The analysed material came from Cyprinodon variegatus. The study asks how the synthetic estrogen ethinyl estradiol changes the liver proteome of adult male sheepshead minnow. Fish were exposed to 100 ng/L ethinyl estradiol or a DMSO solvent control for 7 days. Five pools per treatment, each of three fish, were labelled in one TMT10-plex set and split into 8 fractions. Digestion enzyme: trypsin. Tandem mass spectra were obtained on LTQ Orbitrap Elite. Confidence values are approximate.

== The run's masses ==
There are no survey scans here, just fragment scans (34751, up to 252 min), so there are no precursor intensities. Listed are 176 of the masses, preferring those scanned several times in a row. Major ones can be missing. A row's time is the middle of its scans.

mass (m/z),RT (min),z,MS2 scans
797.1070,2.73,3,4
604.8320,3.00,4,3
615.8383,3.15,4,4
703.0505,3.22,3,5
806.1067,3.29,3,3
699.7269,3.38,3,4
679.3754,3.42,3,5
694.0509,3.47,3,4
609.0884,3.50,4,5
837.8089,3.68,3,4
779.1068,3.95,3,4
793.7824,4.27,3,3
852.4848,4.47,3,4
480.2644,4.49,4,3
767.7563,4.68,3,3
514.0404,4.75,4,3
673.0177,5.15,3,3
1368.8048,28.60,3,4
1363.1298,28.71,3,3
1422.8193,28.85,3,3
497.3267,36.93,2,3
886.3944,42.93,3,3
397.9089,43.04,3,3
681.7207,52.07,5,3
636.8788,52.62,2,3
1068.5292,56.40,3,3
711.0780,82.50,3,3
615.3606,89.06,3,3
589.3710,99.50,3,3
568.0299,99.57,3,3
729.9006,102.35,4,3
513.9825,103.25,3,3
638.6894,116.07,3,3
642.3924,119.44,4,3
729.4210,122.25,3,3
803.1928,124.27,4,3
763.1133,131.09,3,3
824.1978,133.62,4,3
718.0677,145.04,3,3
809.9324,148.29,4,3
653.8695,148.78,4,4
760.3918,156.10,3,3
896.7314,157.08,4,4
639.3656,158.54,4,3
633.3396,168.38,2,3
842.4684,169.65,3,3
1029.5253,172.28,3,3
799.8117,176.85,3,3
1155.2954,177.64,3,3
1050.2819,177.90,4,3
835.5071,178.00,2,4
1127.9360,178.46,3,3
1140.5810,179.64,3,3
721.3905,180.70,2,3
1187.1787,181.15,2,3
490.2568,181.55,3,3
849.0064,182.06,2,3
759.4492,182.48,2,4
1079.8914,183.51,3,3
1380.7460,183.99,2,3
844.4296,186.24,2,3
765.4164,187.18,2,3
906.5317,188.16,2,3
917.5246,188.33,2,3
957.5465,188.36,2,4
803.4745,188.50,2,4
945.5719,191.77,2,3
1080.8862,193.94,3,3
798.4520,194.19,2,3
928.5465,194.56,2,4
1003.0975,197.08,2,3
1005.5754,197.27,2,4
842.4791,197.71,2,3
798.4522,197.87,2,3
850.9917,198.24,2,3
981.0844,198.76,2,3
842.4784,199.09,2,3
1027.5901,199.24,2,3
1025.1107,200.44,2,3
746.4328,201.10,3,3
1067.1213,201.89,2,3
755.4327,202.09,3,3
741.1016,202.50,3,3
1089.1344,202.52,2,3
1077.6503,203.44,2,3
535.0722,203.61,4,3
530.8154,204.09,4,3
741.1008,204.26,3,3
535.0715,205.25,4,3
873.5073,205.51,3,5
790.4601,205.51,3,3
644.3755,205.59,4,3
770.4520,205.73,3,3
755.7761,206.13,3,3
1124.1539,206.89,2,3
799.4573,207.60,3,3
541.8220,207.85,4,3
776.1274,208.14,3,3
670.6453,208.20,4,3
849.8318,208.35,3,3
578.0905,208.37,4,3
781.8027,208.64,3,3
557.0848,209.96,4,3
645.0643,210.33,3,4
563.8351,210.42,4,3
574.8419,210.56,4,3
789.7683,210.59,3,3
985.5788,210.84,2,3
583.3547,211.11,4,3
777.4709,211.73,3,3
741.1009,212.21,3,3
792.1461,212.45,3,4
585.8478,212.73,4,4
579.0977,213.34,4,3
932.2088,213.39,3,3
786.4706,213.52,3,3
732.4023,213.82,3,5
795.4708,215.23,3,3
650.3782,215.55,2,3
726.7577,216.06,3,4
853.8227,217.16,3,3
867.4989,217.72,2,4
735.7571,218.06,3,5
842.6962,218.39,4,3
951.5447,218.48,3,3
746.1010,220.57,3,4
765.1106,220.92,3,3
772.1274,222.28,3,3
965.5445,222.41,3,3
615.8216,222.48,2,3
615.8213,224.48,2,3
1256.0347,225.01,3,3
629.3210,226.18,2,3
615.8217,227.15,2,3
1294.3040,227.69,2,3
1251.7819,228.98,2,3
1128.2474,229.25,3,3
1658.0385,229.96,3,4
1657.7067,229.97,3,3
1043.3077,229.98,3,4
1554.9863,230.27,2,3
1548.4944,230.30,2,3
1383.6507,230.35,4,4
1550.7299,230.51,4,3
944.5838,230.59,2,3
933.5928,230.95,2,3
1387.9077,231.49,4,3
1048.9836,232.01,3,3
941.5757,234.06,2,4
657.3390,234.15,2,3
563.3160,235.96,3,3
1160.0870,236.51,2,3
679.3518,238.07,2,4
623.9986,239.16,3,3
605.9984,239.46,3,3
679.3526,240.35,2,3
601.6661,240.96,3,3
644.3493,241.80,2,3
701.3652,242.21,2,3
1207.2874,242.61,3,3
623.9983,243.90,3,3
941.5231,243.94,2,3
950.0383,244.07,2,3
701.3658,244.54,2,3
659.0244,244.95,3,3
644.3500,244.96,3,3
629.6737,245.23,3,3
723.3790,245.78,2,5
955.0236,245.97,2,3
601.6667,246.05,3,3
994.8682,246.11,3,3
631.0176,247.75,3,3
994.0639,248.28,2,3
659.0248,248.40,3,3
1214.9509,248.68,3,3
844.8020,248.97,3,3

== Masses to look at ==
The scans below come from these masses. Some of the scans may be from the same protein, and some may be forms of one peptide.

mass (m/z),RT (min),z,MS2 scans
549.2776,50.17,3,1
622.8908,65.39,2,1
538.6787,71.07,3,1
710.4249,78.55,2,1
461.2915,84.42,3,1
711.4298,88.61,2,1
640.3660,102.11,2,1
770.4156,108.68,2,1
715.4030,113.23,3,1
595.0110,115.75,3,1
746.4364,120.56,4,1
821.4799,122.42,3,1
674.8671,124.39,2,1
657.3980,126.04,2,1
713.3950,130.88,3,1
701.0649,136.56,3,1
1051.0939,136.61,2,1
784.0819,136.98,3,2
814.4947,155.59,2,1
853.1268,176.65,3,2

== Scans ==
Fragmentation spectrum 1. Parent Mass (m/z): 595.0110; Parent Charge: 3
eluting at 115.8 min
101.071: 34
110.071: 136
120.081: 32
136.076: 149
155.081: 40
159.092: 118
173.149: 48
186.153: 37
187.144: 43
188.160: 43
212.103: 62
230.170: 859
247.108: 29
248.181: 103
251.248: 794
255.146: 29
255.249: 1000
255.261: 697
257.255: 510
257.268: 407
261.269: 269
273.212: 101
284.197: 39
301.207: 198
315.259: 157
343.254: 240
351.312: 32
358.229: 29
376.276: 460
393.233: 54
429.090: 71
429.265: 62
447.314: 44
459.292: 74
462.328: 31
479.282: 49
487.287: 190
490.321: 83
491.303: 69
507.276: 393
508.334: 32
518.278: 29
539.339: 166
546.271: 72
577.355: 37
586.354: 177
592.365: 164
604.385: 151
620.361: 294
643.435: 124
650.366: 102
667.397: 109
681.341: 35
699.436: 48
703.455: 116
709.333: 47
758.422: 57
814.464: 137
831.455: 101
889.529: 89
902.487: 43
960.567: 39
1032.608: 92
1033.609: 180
Match: [TMT6plex]-YNIPGGATLQYK[TMT6plex]
Conf.: 95%
Assigned peaks: 101.071 -> Q immonium, 136.076 -> Y immonium, 212.103 -> int. PGG, 230.170 -> whole tag, 376.276 -> y1, 393.233 -> b1, 479.282 -> a2, 507.276 -> b2, 539.339 -> y2, 592.365 -> a3, 620.361 -> b3, 650.366 -> y3-NH3, 667.397 -> y3, 831.455 -> b6, 902.487 -> b7

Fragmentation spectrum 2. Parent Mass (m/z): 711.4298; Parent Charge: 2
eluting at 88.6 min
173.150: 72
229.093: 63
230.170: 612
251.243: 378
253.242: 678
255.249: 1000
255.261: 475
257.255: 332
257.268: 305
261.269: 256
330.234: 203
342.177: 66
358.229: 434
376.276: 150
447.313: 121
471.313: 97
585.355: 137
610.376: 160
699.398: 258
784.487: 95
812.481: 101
Match: [TMT6plex]-QINNIYAK[TMT6plex]
Conf.: 98%
Assigned peaks: 230.170 -> whole tag, 330.234 -> a1, 342.177 -> int. INN, 358.229 -> b1, 376.276 -> y1, 447.313 -> y2, 471.313 -> b2, 585.355 -> b3, 610.376 -> y3, 699.398 -> b4, 784.487 -> a5, 812.481 -> b5

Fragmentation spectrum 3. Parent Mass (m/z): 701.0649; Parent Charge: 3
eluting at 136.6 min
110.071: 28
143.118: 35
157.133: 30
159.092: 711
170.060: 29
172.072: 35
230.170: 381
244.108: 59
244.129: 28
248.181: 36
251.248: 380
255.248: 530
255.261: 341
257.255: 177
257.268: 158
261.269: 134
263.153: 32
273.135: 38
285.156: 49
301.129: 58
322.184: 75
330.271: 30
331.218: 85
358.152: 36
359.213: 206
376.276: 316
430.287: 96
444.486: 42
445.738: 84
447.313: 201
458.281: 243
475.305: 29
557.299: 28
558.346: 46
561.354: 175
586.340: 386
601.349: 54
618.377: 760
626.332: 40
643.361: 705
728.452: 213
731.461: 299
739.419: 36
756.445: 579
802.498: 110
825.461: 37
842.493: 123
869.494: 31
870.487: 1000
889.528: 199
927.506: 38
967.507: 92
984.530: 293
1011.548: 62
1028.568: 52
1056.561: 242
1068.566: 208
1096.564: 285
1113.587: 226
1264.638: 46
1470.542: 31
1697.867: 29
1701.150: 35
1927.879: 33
Match: [TMT6plex]-EVQGLNWGVSAIGNAK[TMT6plex]
Conf.: 99%
Assigned peaks: 159.092 -> W immonium, 172.072 -> int. GN, 230.170 -> whole tag, 244.108 -> int. WG, 244.129 -> int. GVS, 273.135 -> int. NW-CO, 285.156 -> int. VQG, 301.129 -> int. NW, 331.218 -> a1, 358.152 -> int. NWG, 359.213 -> b1, 376.276 -> y1, 430.287 -> a2, 447.313 -> y2, 458.281 -> b2, 558.346 -> a3, 561.354 -> y3, 586.340 -> b3, 601.349 -> y4-NH3, 618.377 -> y4, 626.332 -> b4-NH3, 643.361 -> b4, 728.452 -> a5, 731.461 -> y5, 739.419 -> b5-NH3, 756.445 -> b5, 802.498 -> y6, 842.493 -> a6, 870.487 -> b6, 889.528 -> y7, 1028.568 -> a7, 1056.561 -> b7, 1096.564 -> b8-NH3, 1113.587 -> b8

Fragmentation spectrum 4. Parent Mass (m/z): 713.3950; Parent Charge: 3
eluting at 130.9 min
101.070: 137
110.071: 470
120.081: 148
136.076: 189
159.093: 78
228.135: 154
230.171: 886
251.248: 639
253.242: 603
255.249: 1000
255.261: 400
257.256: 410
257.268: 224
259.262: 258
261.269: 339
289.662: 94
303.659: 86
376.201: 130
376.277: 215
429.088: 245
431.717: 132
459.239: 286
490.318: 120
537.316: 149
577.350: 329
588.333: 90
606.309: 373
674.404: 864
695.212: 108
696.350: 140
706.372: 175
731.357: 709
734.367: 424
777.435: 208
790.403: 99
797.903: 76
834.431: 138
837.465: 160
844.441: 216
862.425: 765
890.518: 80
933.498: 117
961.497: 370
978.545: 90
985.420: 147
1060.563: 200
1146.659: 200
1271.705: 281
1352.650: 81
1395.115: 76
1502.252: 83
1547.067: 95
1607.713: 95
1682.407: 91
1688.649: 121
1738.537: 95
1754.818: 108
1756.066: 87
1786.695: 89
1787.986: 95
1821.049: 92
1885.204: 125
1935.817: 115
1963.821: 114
Match: [TMT6plex]-NDFQQVVQLYPSNK[TMT6plex]
Conf.: 99%
Assigned peaks: 101.070 -> Q immonium, 120.081 -> F immonium, 136.076 -> Y immonium, 230.171 -> whole tag, 376.277 -> y1, 459.239 -> b2, 490.318 -> y2, 577.350 -> y3, 606.309 -> b3, 674.404 -> y4, 706.372 -> a4, 734.367 -> b4, 834.431 -> a5, 837.465 -> y5, 862.425 -> b5, 933.498 -> a6, 961.497 -> b6, 1060.563 -> b7

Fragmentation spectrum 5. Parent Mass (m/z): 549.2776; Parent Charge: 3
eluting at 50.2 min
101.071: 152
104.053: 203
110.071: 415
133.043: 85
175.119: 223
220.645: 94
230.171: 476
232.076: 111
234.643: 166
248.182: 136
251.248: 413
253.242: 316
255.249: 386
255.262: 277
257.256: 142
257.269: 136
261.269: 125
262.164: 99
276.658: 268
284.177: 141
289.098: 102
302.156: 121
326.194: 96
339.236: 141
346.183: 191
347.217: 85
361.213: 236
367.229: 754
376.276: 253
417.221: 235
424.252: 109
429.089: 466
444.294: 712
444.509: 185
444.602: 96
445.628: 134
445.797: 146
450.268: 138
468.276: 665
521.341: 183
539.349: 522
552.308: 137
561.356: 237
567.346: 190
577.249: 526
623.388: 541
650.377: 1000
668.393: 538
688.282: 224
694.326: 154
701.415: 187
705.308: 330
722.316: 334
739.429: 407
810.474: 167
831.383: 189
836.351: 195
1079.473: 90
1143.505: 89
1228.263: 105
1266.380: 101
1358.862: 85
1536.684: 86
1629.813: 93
Match: [TMT6plex]-HTVTAAMQC[Carbamidomethyl]AGNR
Conf.: 99%
Assigned peaks: 101.071 -> Q immonium, 104.053 -> M immonium, 110.071 -> H immonium, 133.043 -> C(cam) immonium, 175.119 -> y1, 230.171 -> whole tag, 232.076 -> int. C[Carbamidomethyl]A, 234.643 -> b2^2, 284.177 -> b3^2, 289.098 -> int. QC[Carbamidomethyl], 339.236 -> a1, 346.183 -> y3, 361.213 -> b5-H2O^2, 367.229 -> b1, 417.221 -> y4, 450.268 -> b2-H2O, 468.276 -> b2, 539.349 -> a3, 567.346 -> b3, 577.249 -> y5, 650.377 -> b4-H2O, 668.393 -> b4, 688.282 -> y6-NH3, 705.308 -> y6, 739.429 -> b5, 810.474 -> b6, 836.351 -> y7, 1079.473 -> y10

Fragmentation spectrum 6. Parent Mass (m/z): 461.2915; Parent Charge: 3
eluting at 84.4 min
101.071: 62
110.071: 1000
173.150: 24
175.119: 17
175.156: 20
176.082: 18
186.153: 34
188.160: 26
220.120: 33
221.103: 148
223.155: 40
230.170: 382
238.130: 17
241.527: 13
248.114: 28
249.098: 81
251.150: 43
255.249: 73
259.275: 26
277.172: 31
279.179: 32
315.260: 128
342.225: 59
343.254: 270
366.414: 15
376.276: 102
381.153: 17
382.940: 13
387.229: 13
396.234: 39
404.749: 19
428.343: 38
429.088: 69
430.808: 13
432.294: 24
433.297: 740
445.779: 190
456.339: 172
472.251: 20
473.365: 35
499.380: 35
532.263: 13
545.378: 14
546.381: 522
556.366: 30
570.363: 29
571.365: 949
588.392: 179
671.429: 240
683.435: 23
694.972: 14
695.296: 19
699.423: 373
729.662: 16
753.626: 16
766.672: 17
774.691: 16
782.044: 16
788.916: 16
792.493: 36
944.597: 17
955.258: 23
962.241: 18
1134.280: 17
Match: [TMT6plex]-LIDQHLGK[TMT6plex]
Conf.: 99%
Assigned peaks: 101.071 -> Q immonium, 110.071 -> H immonium, 223.155 -> int. HL-CO, 230.170 -> whole tag, 251.150 -> int. HL, 315.260 -> a1, 342.225 -> y4^2, 343.254 -> b1, 376.276 -> y1, 381.153 -> int. DQH, 428.343 -> a2, 433.297 -> y2, 456.339 -> b2, 546.381 -> y3, 571.365 -> b3, 671.429 -> a4, 683.435 -> y4, 699.423 -> b4

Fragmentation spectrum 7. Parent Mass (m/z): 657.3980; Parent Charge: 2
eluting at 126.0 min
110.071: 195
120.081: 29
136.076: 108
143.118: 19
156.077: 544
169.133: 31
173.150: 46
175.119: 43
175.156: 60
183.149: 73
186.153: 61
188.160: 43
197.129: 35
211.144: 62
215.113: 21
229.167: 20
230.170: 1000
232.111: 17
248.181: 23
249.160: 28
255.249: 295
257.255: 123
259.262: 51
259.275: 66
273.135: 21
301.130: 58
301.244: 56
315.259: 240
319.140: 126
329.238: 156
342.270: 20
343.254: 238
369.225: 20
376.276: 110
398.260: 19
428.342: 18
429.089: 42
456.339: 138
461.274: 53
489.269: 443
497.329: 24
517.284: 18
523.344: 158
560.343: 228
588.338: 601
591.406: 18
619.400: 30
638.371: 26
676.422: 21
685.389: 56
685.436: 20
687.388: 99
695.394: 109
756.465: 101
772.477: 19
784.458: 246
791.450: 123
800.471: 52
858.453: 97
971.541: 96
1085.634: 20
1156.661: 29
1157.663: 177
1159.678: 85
Match: [TMT6plex]-ILYGDFK[TMT6plex]
Conf.: 98%
Assigned peaks: 120.081 -> F immonium, 136.076 -> Y immonium, 230.170 -> whole tag, 315.259 -> a1, 343.254 -> b1, 376.276 -> y1, 428.342 -> a2, 456.339 -> b2, 523.344 -> y2, 591.406 -> a3, 619.400 -> b3, 638.371 -> y3, 676.422 -> b4, 695.394 -> y4, 791.450 -> b5, 858.453 -> y5, 971.541 -> y6

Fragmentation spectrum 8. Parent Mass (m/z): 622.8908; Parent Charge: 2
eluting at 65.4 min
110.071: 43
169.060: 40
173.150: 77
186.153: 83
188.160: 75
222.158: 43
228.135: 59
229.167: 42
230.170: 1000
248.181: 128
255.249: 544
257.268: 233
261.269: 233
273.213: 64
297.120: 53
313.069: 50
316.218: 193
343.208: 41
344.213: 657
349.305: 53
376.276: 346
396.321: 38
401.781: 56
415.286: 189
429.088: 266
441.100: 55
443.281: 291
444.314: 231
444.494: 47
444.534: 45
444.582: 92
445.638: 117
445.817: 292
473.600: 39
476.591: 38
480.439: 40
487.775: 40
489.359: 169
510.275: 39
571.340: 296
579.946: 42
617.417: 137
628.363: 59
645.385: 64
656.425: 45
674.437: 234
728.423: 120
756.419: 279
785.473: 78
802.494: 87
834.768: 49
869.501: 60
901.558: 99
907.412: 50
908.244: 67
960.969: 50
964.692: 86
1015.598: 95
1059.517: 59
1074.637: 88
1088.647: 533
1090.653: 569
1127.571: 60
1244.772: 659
Match: [TMT6plex]-NVQGQLK[TMT6plex]
Conf.: 99%
Assigned peaks: 230.170 -> whole tag, 316.218 -> a1, 344.213 -> b1, 376.276 -> y1, 415.286 -> a2, 443.281 -> b2, 489.359 -> y2, 571.340 -> b3, 617.417 -> y3, 628.363 -> b4, 656.425 -> y4-H2O, 674.437 -> y4, 728.423 -> a5, 756.419 -> b5, 785.473 -> y5-NH3, 802.494 -> y5, 869.501 -> b6, 901.558 -> y6, 1244.772 -> prec

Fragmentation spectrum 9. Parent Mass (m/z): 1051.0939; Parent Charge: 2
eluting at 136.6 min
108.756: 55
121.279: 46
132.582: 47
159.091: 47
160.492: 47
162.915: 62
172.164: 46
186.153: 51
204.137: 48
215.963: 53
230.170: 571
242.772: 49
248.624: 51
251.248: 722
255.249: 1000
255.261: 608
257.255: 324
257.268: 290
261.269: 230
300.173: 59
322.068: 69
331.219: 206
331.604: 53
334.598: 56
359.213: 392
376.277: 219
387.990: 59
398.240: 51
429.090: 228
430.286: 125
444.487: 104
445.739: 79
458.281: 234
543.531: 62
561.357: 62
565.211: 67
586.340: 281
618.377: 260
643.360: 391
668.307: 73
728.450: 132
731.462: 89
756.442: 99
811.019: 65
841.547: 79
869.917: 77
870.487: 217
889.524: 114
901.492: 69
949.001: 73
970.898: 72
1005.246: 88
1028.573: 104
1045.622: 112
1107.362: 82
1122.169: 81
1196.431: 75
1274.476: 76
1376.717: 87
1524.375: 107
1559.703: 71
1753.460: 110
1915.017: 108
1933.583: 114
Same neutral mass as scan 3, at another charge and at about the same time. Recurring here: that scan's b4, b5, b6, y1, y3, y4, y5 and y7.
Match: [TMT6plex]-EVQGLNWGVSAIGNAK[TMT6plex]
Conf.: 99%
Assigned peaks: 159.091 -> W immonium, 230.170 -> whole tag, 331.219 -> a1, 359.213 -> b1, 376.277 -> y1, 398.240 -> int. VQGL, 430.286 -> a2, 458.281 -> b2, 561.357 -> y3, 586.340 -> b3, 618.377 -> y4, 643.360 -> b4, 728.450 -> a5, 731.462 -> y5, 756.442 -> b5, 870.487 -> b6, 889.524 -> y7, 1045.622 -> y9

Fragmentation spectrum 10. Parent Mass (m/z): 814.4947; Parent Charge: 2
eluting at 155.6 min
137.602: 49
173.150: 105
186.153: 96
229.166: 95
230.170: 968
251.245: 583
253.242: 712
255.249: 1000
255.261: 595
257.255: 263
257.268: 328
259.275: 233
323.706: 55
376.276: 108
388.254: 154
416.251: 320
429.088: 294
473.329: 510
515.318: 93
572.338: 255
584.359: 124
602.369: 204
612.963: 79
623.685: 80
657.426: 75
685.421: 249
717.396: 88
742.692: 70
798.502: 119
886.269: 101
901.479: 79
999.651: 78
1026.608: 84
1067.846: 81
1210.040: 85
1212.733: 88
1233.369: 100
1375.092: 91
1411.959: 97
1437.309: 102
Match: [TMT6plex]-WVGIILDEPK[TMT6plex]
Conf.: 99%
Assigned peaks: 230.170 -> whole tag, 376.276 -> y1, 388.254 -> a1, 416.251 -> b1, 473.329 -> y2, 515.318 -> b2, 572.338 -> b3, 584.359 -> y3-H2O, 602.369 -> y3, 657.426 -> a4, 685.421 -> b4, 717.396 -> y4, 798.502 -> b5, 1026.608 -> b7, 1212.733 -> y9

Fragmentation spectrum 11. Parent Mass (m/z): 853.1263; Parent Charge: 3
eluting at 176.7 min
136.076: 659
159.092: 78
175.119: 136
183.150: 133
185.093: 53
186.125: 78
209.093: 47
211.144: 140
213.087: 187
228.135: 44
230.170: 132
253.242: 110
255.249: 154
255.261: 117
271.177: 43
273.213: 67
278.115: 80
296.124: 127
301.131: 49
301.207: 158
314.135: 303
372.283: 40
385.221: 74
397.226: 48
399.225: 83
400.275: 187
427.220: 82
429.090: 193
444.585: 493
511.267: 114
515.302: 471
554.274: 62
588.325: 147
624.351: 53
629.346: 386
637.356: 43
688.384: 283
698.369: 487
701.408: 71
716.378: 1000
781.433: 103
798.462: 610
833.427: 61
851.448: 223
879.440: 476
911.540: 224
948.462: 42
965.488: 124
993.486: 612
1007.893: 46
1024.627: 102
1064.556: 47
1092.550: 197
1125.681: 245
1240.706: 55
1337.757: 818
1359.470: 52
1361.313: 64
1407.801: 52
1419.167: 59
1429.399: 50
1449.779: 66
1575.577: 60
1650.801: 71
Match: [TMT6plex]-AVDNSYNVQPDTILPIWNLR
Conf.: 99%
Assigned peaks: 136.076 -> Y immonium, 159.092 -> W immonium, 175.119 -> y1, 183.150 -> int. LP-CO, 185.093 -> int. PD-CO, 211.144 -> int. LP, 213.087 -> int. PD, 228.135 -> int. VQ, 230.170 -> whole tag, 271.177 -> y2-NH3, 273.213 -> a1, 278.115 -> int. YN, 296.124 -> int. PDT-H2O, 301.131 -> int. WN, 301.207 -> b1, 314.135 -> int. PDT, 372.283 -> a2, 385.221 -> y3-NH3, 397.226 -> int. PIW, 400.275 -> b2, 427.220 -> int. PDTI, 511.267 -> int. PIWN, 515.302 -> b3, 588.325 -> y4, 624.351 -> int. PIWNL, 629.346 -> b4, 637.356 -> int. PDTILP, 688.384 -> a5, 698.369 -> b5-H2O, 701.408 -> y5, 716.378 -> b5, 781.433 -> y6-NH3, 798.462 -> y6, 851.448 -> a6, 879.440 -> b6, 911.540 -> y7, 965.488 -> a7, 993.486 -> b7, 1024.627 -> y8, 1064.556 -> a8, 1092.550 -> b8, 1125.681 -> y9, 1240.706 -> y10, 1337.757 -> y11

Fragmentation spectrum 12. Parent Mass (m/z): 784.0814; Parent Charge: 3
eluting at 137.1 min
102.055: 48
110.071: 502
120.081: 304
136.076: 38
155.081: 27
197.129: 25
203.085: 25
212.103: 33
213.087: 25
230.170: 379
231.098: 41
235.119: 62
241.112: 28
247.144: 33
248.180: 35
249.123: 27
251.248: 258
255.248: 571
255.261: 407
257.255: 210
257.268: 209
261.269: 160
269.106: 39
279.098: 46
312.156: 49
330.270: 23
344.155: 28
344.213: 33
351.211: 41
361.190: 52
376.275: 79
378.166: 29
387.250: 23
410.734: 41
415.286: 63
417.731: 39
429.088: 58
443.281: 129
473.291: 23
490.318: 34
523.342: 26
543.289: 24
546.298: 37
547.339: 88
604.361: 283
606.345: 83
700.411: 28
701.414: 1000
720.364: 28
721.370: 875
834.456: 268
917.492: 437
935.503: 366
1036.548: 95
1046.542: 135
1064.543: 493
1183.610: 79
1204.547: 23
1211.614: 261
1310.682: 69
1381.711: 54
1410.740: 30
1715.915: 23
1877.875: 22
Match: [TMT6plex]-GGVYDITEFVAMHPGGNK[TMT6plex]
Conf.: 99%
Assigned peaks: 102.055 -> E immonium, 110.071 -> H immonium, 120.081 -> F immonium, 136.076 -> Y immonium, 155.081 -> int. PG, 203.085 -> int. AM, 212.103 -> int. PGG, 213.087 -> int. TE-H2O, 230.170 -> whole tag, 231.098 -> int. TE, 235.119 -> int. HP, 241.112 -> int. MH-CO, 247.144 -> int. FV, 269.106 -> int. MH, 279.098 -> int. YD, 344.213 -> b2, 351.211 -> y5^2, 376.275 -> y1, 378.166 -> int. VYD, 415.286 -> a3, 443.281 -> b3, 473.291 -> y2-NH3, 490.318 -> y2, 547.339 -> y3, 604.361 -> y4, 606.345 -> b4, 701.414 -> y5, 721.370 -> b5, 834.456 -> b6, 917.492 -> b7-H2O, 935.503 -> b7, 1036.548 -> a8, 1046.542 -> b8-H2O, 1064.543 -> b8, 1211.614 -> b9, 1310.682 -> b10, 1381.711 -> b11

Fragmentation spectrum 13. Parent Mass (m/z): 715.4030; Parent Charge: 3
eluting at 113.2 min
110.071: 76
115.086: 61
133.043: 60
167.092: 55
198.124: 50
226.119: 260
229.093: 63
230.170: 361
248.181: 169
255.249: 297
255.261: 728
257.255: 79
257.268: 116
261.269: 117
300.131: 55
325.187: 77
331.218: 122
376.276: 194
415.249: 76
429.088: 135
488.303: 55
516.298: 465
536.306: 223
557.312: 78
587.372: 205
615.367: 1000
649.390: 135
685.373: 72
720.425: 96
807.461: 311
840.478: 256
Match: [TMT6plex]-GQTVPQVNNAVSALC[Carbamidomethyl]K[TMT6plex]
Conf.: 99%
Assigned peaks: 133.043 -> C(cam) immonium, 198.124 -> int. PQ-CO, 226.119 -> int. PQ, 229.093 -> int. NN, 230.170 -> whole tag, 300.131 -> int. NNA, 325.187 -> int. VPQ, 376.276 -> y1, 415.249 -> b2, 488.303 -> a3, 516.298 -> b3, 536.306 -> y2, 587.372 -> a4, 615.367 -> b4, 649.390 -> y3, 720.425 -> y4, 807.461 -> y5, 840.478 -> b6

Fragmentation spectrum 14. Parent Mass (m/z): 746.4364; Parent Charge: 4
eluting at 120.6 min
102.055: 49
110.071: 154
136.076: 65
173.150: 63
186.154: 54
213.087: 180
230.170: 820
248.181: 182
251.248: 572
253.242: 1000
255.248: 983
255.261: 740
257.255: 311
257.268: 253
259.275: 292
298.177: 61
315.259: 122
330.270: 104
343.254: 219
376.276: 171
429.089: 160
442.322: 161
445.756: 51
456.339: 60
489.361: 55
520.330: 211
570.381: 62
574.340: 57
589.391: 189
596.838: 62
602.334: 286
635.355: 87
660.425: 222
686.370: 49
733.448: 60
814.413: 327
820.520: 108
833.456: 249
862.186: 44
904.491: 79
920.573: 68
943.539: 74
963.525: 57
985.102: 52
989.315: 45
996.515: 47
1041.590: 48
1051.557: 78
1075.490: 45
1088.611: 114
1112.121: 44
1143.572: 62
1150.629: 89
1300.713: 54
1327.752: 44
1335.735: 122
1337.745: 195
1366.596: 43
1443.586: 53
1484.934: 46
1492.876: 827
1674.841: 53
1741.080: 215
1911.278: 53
Match: [Acetyl]-SDK[TMT6plex]PDISEVTSFDK[TMT6plex]SK[TMT6plex]LK[TMT6plex]
Conf.: 90%
Assigned peaks: 102.055 -> a1, 230.170 -> whole tag, 376.276 -> y1, 489.361 -> y2, 574.340 -> a3, 602.334 -> b3, 814.413 -> b5, 820.520 -> y8^2, 920.573 -> y10^2, 985.102 -> y11^2, 996.515 -> b7-H2O, 1143.572 -> b8, 1741.080 -> y9

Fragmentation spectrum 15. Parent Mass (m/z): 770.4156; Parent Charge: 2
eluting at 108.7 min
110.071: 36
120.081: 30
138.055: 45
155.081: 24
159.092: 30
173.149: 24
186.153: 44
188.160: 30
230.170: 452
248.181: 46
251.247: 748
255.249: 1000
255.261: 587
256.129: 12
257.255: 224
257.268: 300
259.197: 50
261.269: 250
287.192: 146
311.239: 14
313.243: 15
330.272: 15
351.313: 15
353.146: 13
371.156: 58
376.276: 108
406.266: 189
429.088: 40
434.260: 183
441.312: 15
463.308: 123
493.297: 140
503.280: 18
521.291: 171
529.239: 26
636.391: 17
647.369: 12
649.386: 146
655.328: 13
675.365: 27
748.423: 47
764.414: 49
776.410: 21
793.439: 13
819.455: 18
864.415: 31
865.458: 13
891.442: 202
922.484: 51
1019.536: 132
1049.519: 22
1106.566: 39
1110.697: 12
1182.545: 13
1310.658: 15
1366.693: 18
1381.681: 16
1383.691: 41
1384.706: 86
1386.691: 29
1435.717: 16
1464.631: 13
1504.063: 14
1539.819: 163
Match: [TMT6plex]-GFSPGTDWSK[TMT6plex]
Conf.: 99%
Assigned peaks: 120.081 -> F immonium, 159.092 -> W immonium, 230.170 -> whole tag, 256.129 -> int. PGT, 259.197 -> a1, 287.192 -> b1, 371.156 -> int. PGTD, 376.276 -> y1, 406.266 -> a2, 434.260 -> b2, 463.308 -> y2, 493.297 -> a3, 503.280 -> b3-H2O, 521.291 -> b3, 647.369 -> a5, 649.386 -> y3, 675.365 -> b5, 748.423 -> a6, 764.414 -> y4, 776.410 -> b6, 865.458 -> y5, 891.442 -> b7, 922.484 -> y6, 1019.536 -> y7, 1106.566 -> y8, 1539.819 -> prec

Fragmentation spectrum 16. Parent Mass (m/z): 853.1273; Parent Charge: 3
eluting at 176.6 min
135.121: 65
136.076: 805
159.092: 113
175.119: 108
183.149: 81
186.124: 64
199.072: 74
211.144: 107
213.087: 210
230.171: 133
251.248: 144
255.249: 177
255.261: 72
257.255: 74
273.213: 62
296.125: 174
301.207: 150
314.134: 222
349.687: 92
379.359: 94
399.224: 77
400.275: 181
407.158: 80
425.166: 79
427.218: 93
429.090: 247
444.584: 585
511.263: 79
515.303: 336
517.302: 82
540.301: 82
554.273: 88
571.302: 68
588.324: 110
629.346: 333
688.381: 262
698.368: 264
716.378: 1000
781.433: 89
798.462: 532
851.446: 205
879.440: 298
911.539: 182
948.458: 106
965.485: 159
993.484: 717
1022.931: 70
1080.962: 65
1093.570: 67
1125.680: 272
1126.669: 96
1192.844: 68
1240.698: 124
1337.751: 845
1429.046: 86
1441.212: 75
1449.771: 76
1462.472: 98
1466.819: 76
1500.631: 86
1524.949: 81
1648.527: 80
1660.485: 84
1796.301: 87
The same precursor as scan 11 and at about the same time. Shared peaks include that scan's b7, y1, y4, y6, y7, y9, y10 and y11.
Match: [TMT6plex]-AVDNSYNVQPDTILPIWNLR
Conf.: 99%
Assigned peaks: 136.076 -> Y immonium, 159.092 -> W immonium, 175.119 -> y1, 183.149 -> int. LP-CO, 211.144 -> int. LP, 213.087 -> int. PD, 230.171 -> whole tag, 273.213 -> a1, 296.125 -> int. PDT-H2O, 301.207 -> b1, 314.134 -> int. PDT, 400.275 -> b2, 427.218 -> int. PDTI, 511.263 -> int. PIWN, 515.303 -> b3, 540.301 -> int. PDTIL, 571.302 -> y4-NH3, 588.324 -> y4, 629.346 -> b4, 688.381 -> a5, 698.368 -> b5-H2O, 716.378 -> b5, 781.433 -> y6-NH3, 798.462 -> y6, 851.446 -> a6, 879.440 -> b6, 911.539 -> y7, 965.485 -> a7, 993.484 -> b7, 1125.680 -> y9, 1240.698 -> y10, 1337.751 -> y11

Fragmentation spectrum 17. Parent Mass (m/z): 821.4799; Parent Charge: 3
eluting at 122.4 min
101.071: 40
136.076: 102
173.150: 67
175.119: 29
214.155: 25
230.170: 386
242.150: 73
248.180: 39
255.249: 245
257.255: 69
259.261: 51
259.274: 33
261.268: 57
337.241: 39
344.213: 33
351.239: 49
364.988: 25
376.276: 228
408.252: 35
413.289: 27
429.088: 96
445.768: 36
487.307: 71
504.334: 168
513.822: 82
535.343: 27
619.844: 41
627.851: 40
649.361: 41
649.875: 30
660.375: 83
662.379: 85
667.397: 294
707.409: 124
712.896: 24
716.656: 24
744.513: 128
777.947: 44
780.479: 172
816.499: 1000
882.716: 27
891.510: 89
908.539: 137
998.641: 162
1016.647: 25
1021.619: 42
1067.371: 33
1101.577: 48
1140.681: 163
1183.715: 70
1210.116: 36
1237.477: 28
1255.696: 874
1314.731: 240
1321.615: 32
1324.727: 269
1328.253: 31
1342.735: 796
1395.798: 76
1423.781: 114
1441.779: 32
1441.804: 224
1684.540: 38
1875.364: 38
Match: [TMT6plex]-NK[TMT6plex]DPLNDTVVQLYQK[TMT6plex]
Conf.: 99%
Assigned peaks: 101.071 -> Q immonium, 136.076 -> Y immonium, 214.155 -> int. QL-CO, 230.170 -> whole tag, 242.150 -> int. QL, 344.213 -> b1, 351.239 -> b2^2, 376.276 -> y1, 487.307 -> y2-NH3, 504.334 -> y2, 513.822 -> b5^2, 619.844 -> b7-NH3^2, 667.397 -> y3, 777.947 -> b10^2, 780.479 -> y4, 816.499 -> b3, 891.510 -> y5-NH3, 908.539 -> y5, 1140.681 -> b6, 1255.696 -> b7

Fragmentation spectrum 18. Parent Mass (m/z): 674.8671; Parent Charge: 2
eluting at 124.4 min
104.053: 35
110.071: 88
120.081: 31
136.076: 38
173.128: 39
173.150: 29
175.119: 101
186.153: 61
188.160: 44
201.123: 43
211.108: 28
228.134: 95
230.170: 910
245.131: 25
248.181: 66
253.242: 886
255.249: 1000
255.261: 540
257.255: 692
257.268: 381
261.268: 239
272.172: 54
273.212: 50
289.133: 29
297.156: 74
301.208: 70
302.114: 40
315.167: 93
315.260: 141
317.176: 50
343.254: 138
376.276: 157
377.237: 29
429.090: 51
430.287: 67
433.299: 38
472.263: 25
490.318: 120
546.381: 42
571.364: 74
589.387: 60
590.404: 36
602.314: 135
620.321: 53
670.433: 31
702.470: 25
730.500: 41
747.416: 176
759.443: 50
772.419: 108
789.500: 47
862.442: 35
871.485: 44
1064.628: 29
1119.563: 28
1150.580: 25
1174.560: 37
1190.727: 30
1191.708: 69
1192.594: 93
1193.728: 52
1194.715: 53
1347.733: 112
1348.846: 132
Match: [TMT6plex]-AWDIGVATMR
Conf.: 90%
Assigned peaks: 104.053 -> M immonium, 175.119 -> y1, 230.170 -> whole tag, 273.212 -> a1, 289.133 -> y2-NH3, 301.208 -> b1, 602.314 -> b3, 747.416 -> y7, 772.419 -> b5, 862.442 -> y8, 871.485 -> b6

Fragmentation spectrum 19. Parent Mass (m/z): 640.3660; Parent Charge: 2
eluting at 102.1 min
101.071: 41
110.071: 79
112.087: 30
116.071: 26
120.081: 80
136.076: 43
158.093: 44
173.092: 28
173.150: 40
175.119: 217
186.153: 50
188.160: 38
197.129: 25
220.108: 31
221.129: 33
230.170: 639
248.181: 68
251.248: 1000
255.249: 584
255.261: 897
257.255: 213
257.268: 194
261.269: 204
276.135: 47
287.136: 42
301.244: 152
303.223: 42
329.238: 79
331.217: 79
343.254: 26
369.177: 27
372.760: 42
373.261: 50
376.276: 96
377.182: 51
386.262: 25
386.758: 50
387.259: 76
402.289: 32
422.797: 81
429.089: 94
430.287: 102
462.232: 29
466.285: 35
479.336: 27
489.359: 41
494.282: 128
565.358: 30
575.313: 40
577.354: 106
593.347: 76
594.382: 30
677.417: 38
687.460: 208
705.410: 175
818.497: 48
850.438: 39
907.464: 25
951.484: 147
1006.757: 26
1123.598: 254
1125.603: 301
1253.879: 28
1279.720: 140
Match: [TMT6plex]-VTFQLSAER
Conf.: 99%
Assigned peaks: 101.071 -> Q immonium, 112.087 -> R-NH3 immonium, 120.081 -> F immonium, 158.093 -> y1-NH3, 175.119 -> y1, 230.170 -> whole tag, 287.136 -> y2-NH3, 301.244 -> a1, 329.238 -> b1, 402.289 -> a2, 430.287 -> b2, 462.232 -> y4, 575.313 -> y5, 577.354 -> b3, 677.417 -> a4, 705.410 -> b4, 818.497 -> b5, 850.438 -> y7, 951.484 -> y8, 1279.720 -> prec

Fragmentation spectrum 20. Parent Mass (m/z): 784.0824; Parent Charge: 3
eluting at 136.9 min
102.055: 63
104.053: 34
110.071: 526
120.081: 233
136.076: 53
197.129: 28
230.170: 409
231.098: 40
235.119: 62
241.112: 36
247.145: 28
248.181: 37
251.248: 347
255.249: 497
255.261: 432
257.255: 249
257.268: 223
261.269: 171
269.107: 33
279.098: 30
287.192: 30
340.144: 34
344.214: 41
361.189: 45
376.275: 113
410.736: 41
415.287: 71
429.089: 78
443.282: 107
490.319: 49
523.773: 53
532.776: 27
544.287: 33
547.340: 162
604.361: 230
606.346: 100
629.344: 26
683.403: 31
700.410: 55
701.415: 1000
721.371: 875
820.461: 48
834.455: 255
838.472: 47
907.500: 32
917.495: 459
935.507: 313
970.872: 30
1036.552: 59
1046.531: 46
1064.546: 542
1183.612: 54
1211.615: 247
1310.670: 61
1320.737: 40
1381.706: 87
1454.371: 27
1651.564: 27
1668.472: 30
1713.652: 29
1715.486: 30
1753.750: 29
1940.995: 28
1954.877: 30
Same precursor as scan 12 and at about the same time. The peaks in common include scan 12's b7, b8, b9, y1, y2, y3, y4 and y5.
Match: [TMT6plex]-GGVYDITEFVAMHPGGNK[TMT6plex]
Conf.: 99%
Assigned peaks: 102.055 -> E immonium, 104.053 -> M immonium, 110.071 -> H immonium, 120.081 -> F immonium, 136.076 -> Y immonium, 230.170 -> whole tag, 231.098 -> int. TE, 235.119 -> int. HP, 241.112 -> int. MH-CO, 247.145 -> int. FV, 269.107 -> int. MH, 279.098 -> int. YD, 287.192 -> b1, 340.144 -> int. AMH, 344.214 -> b2, 376.275 -> y1, 415.287 -> a3, 443.282 -> b3, 490.319 -> y2, 547.340 -> y3, 604.361 -> y4, 606.346 -> b4, 701.415 -> y5, 721.371 -> b5, 834.455 -> b6, 838.472 -> y6, 917.495 -> b7-H2O, 935.507 -> b7, 1036.552 -> a8, 1046.531 -> b8-H2O, 1064.546 -> b8, 1183.612 -> a9, 1211.615 -> b9

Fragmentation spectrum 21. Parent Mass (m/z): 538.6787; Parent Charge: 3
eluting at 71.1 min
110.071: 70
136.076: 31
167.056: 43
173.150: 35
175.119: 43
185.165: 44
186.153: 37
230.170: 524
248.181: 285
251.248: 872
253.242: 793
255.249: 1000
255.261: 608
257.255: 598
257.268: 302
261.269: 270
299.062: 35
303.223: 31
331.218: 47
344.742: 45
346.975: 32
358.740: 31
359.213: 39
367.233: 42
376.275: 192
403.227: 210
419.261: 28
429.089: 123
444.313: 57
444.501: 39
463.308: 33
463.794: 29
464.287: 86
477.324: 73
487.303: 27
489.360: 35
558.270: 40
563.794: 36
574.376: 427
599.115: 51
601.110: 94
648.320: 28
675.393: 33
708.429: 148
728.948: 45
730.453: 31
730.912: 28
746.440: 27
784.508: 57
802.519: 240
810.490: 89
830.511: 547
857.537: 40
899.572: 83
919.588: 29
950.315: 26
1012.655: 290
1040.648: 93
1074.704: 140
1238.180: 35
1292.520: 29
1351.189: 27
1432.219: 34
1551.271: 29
Match: [TMT6plex]-EK[TMT6plex]NPLPTK[TMT6plex]
Conf.: 99%
Assigned peaks: 230.170 -> whole tag, 331.218 -> a1, 358.740 -> b2^2, 359.213 -> b1, 376.275 -> y1, 464.287 -> b4^2, 477.324 -> y2, 574.376 -> y3, 784.508 -> y5, 802.519 -> a3, 830.511 -> b3, 1012.655 -> a5, 1040.648 -> b5

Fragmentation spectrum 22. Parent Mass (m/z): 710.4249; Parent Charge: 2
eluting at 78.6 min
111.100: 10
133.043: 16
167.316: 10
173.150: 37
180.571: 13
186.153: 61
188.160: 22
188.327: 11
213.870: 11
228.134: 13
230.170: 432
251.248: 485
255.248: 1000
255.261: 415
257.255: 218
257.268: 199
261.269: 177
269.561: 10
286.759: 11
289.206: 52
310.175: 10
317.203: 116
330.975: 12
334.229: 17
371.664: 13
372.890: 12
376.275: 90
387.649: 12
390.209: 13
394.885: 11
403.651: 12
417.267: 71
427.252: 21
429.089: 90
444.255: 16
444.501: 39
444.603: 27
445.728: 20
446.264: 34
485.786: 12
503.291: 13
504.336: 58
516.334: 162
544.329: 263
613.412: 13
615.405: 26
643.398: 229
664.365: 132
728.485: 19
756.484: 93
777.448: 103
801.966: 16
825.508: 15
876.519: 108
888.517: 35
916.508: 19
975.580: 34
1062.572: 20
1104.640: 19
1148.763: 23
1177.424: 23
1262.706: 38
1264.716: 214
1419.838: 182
Match: [TMT6plex]-SQVVLC[Carbamidomethyl]QK[TMT6plex]
Conf.: 99%
Assigned peaks: 133.043 -> C(cam) immonium, 230.170 -> whole tag, 289.206 -> a1, 317.203 -> b1, 376.275 -> y1, 417.267 -> a2, 427.252 -> b2-H2O, 504.336 -> y2, 516.334 -> a3, 544.329 -> b3, 615.405 -> a4, 643.398 -> b4, 664.365 -> y3, 728.485 -> a5, 756.484 -> b5, 777.448 -> y4, 876.519 -> y5, 888.517 -> a6, 916.508 -> b6, 975.580 -> y6, 1419.838 -> prec

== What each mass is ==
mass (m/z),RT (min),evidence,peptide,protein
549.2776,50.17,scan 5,[TMT6plex]-HTVTAAMQC[Carbamidomethyl]AGNR,Sulfite oxidase (A0A3Q2DM92)
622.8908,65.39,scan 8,[TMT6plex]-NVQGQLK[TMT6plex],"Myosin heavy chain, fast skeletal muscle-like (A0A3Q2CWJ4)"
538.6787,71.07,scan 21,[TMT6plex]-EK[TMT6plex]NPLPTK[TMT6plex],Thymosin beta (A0A3Q2DQN9)
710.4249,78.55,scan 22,[TMT6plex]-SQVVLC[Carbamidomethyl]QK[TMT6plex],peptidylprolyl isomerase (A0A3Q2FHQ3)
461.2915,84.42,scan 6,[TMT6plex]-LIDQHLGK[TMT6plex],"Myosin heavy chain, fast skeletal muscle-like (A0A3Q2CWJ4)"
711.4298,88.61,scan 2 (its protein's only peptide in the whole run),[TMT6plex]-QINNIYAK[TMT6plex],ATP-dependent Clp protease proteolytic subunit (A0A3Q2CE19) (rests on one peptide)
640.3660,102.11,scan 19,[TMT6plex]-VTFQLSAER,"Myosin heavy chain, fast skeletal muscle-like (A0A3Q2CWJ4)"
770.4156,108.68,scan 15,[TMT6plex]-GFSPGTDWSK[TMT6plex],Sulfite oxidase (A0A3Q2DM92)
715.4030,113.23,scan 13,[TMT6plex]-GQTVPQVNNAVSALC[Carbamidomethyl]K[TMT6plex],"a variant or close relative of Myosin heavy chain, fast skeletal muscle-like (A0A3Q2CWJ4)"
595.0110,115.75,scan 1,[TMT6plex]-YNIPGGATLQYK[TMT6plex],peptidylprolyl isomerase (A0A3Q2FHQ3)
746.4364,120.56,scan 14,[Acetyl]-SDK[TMT6plex]PDISEVTSFDK[TMT6plex]SK[TMT6plex]LK[TMT6plex],Thymosin beta (A0A3Q2DQN9)
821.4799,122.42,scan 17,[TMT6plex]-NK[TMT6plex]DPLNDTVVQLYQK[TMT6plex],"a variant or close relative of Myosin heavy chain, fast skeletal muscle-like (A0A3Q2CWJ4)"
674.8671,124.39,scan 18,[TMT6plex]-AWDIGVATMR,peptidylprolyl isomerase (A0A3Q2FHQ3)
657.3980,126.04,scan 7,[TMT6plex]-ILYGDFK[TMT6plex],"Myosin heavy chain, fast skeletal muscle-like (A0A3Q2CWJ4)"
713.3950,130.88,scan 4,[TMT6plex]-NDFQQVVQLYPSNK[TMT6plex],peptidylprolyl isomerase (A0A3Q2FHQ3)
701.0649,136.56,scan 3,[TMT6plex]-EVQGLNWGVSAIGNAK[TMT6plex],Sulfite oxidase (A0A3Q2DM92)
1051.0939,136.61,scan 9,[TMT6plex]-EVQGLNWGVSAIGNAK[TMT6plex],Sulfite oxidase (A0A3Q2DM92)
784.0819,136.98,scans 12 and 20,[TMT6plex]-GGVYDITEFVAMHPGGNK[TMT6plex],Sulfite oxidase (A0A3Q2DM92)
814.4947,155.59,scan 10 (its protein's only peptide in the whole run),[TMT6plex]-WVGIILDEPK[TMT6plex],Dynactin subunit 1 (A0A3Q2CP40) (rests on one peptide)
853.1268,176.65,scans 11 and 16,[TMT6plex]-AVDNSYNVQPDTILPIWNLR,Sulfite oxidase (A0A3Q2DM92)

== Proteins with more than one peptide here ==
- Scans 1, 4, 18 and 22: 4 peptides of peptidylprolyl isomerase (A0A3Q2FHQ3). These scans cover residues 85-94, 231-242, 370-383 and 387-394 of its 458 residues.
- Scans 3, 5, 9, 11, 12, 15, 16 and 20: 5 peptides of Sulfite oxidase (A0A3Q2DM92). These scans cover residues 65-82, 215-227, 236-251, 363-372 and 481-500 of its 517 residues.
- Scans 6, 7, 8, 13, 17 and 19: 6 peptides of Myosin heavy chain, fast skeletal muscle-like (A0A3Q2CWJ4) or of its close relatives.
- Scans 14 and 21: 2 peptides of Thymosin beta (A0A3Q2DQN9). These scans cover residues 2-19 and 25-32 of its 82 residues.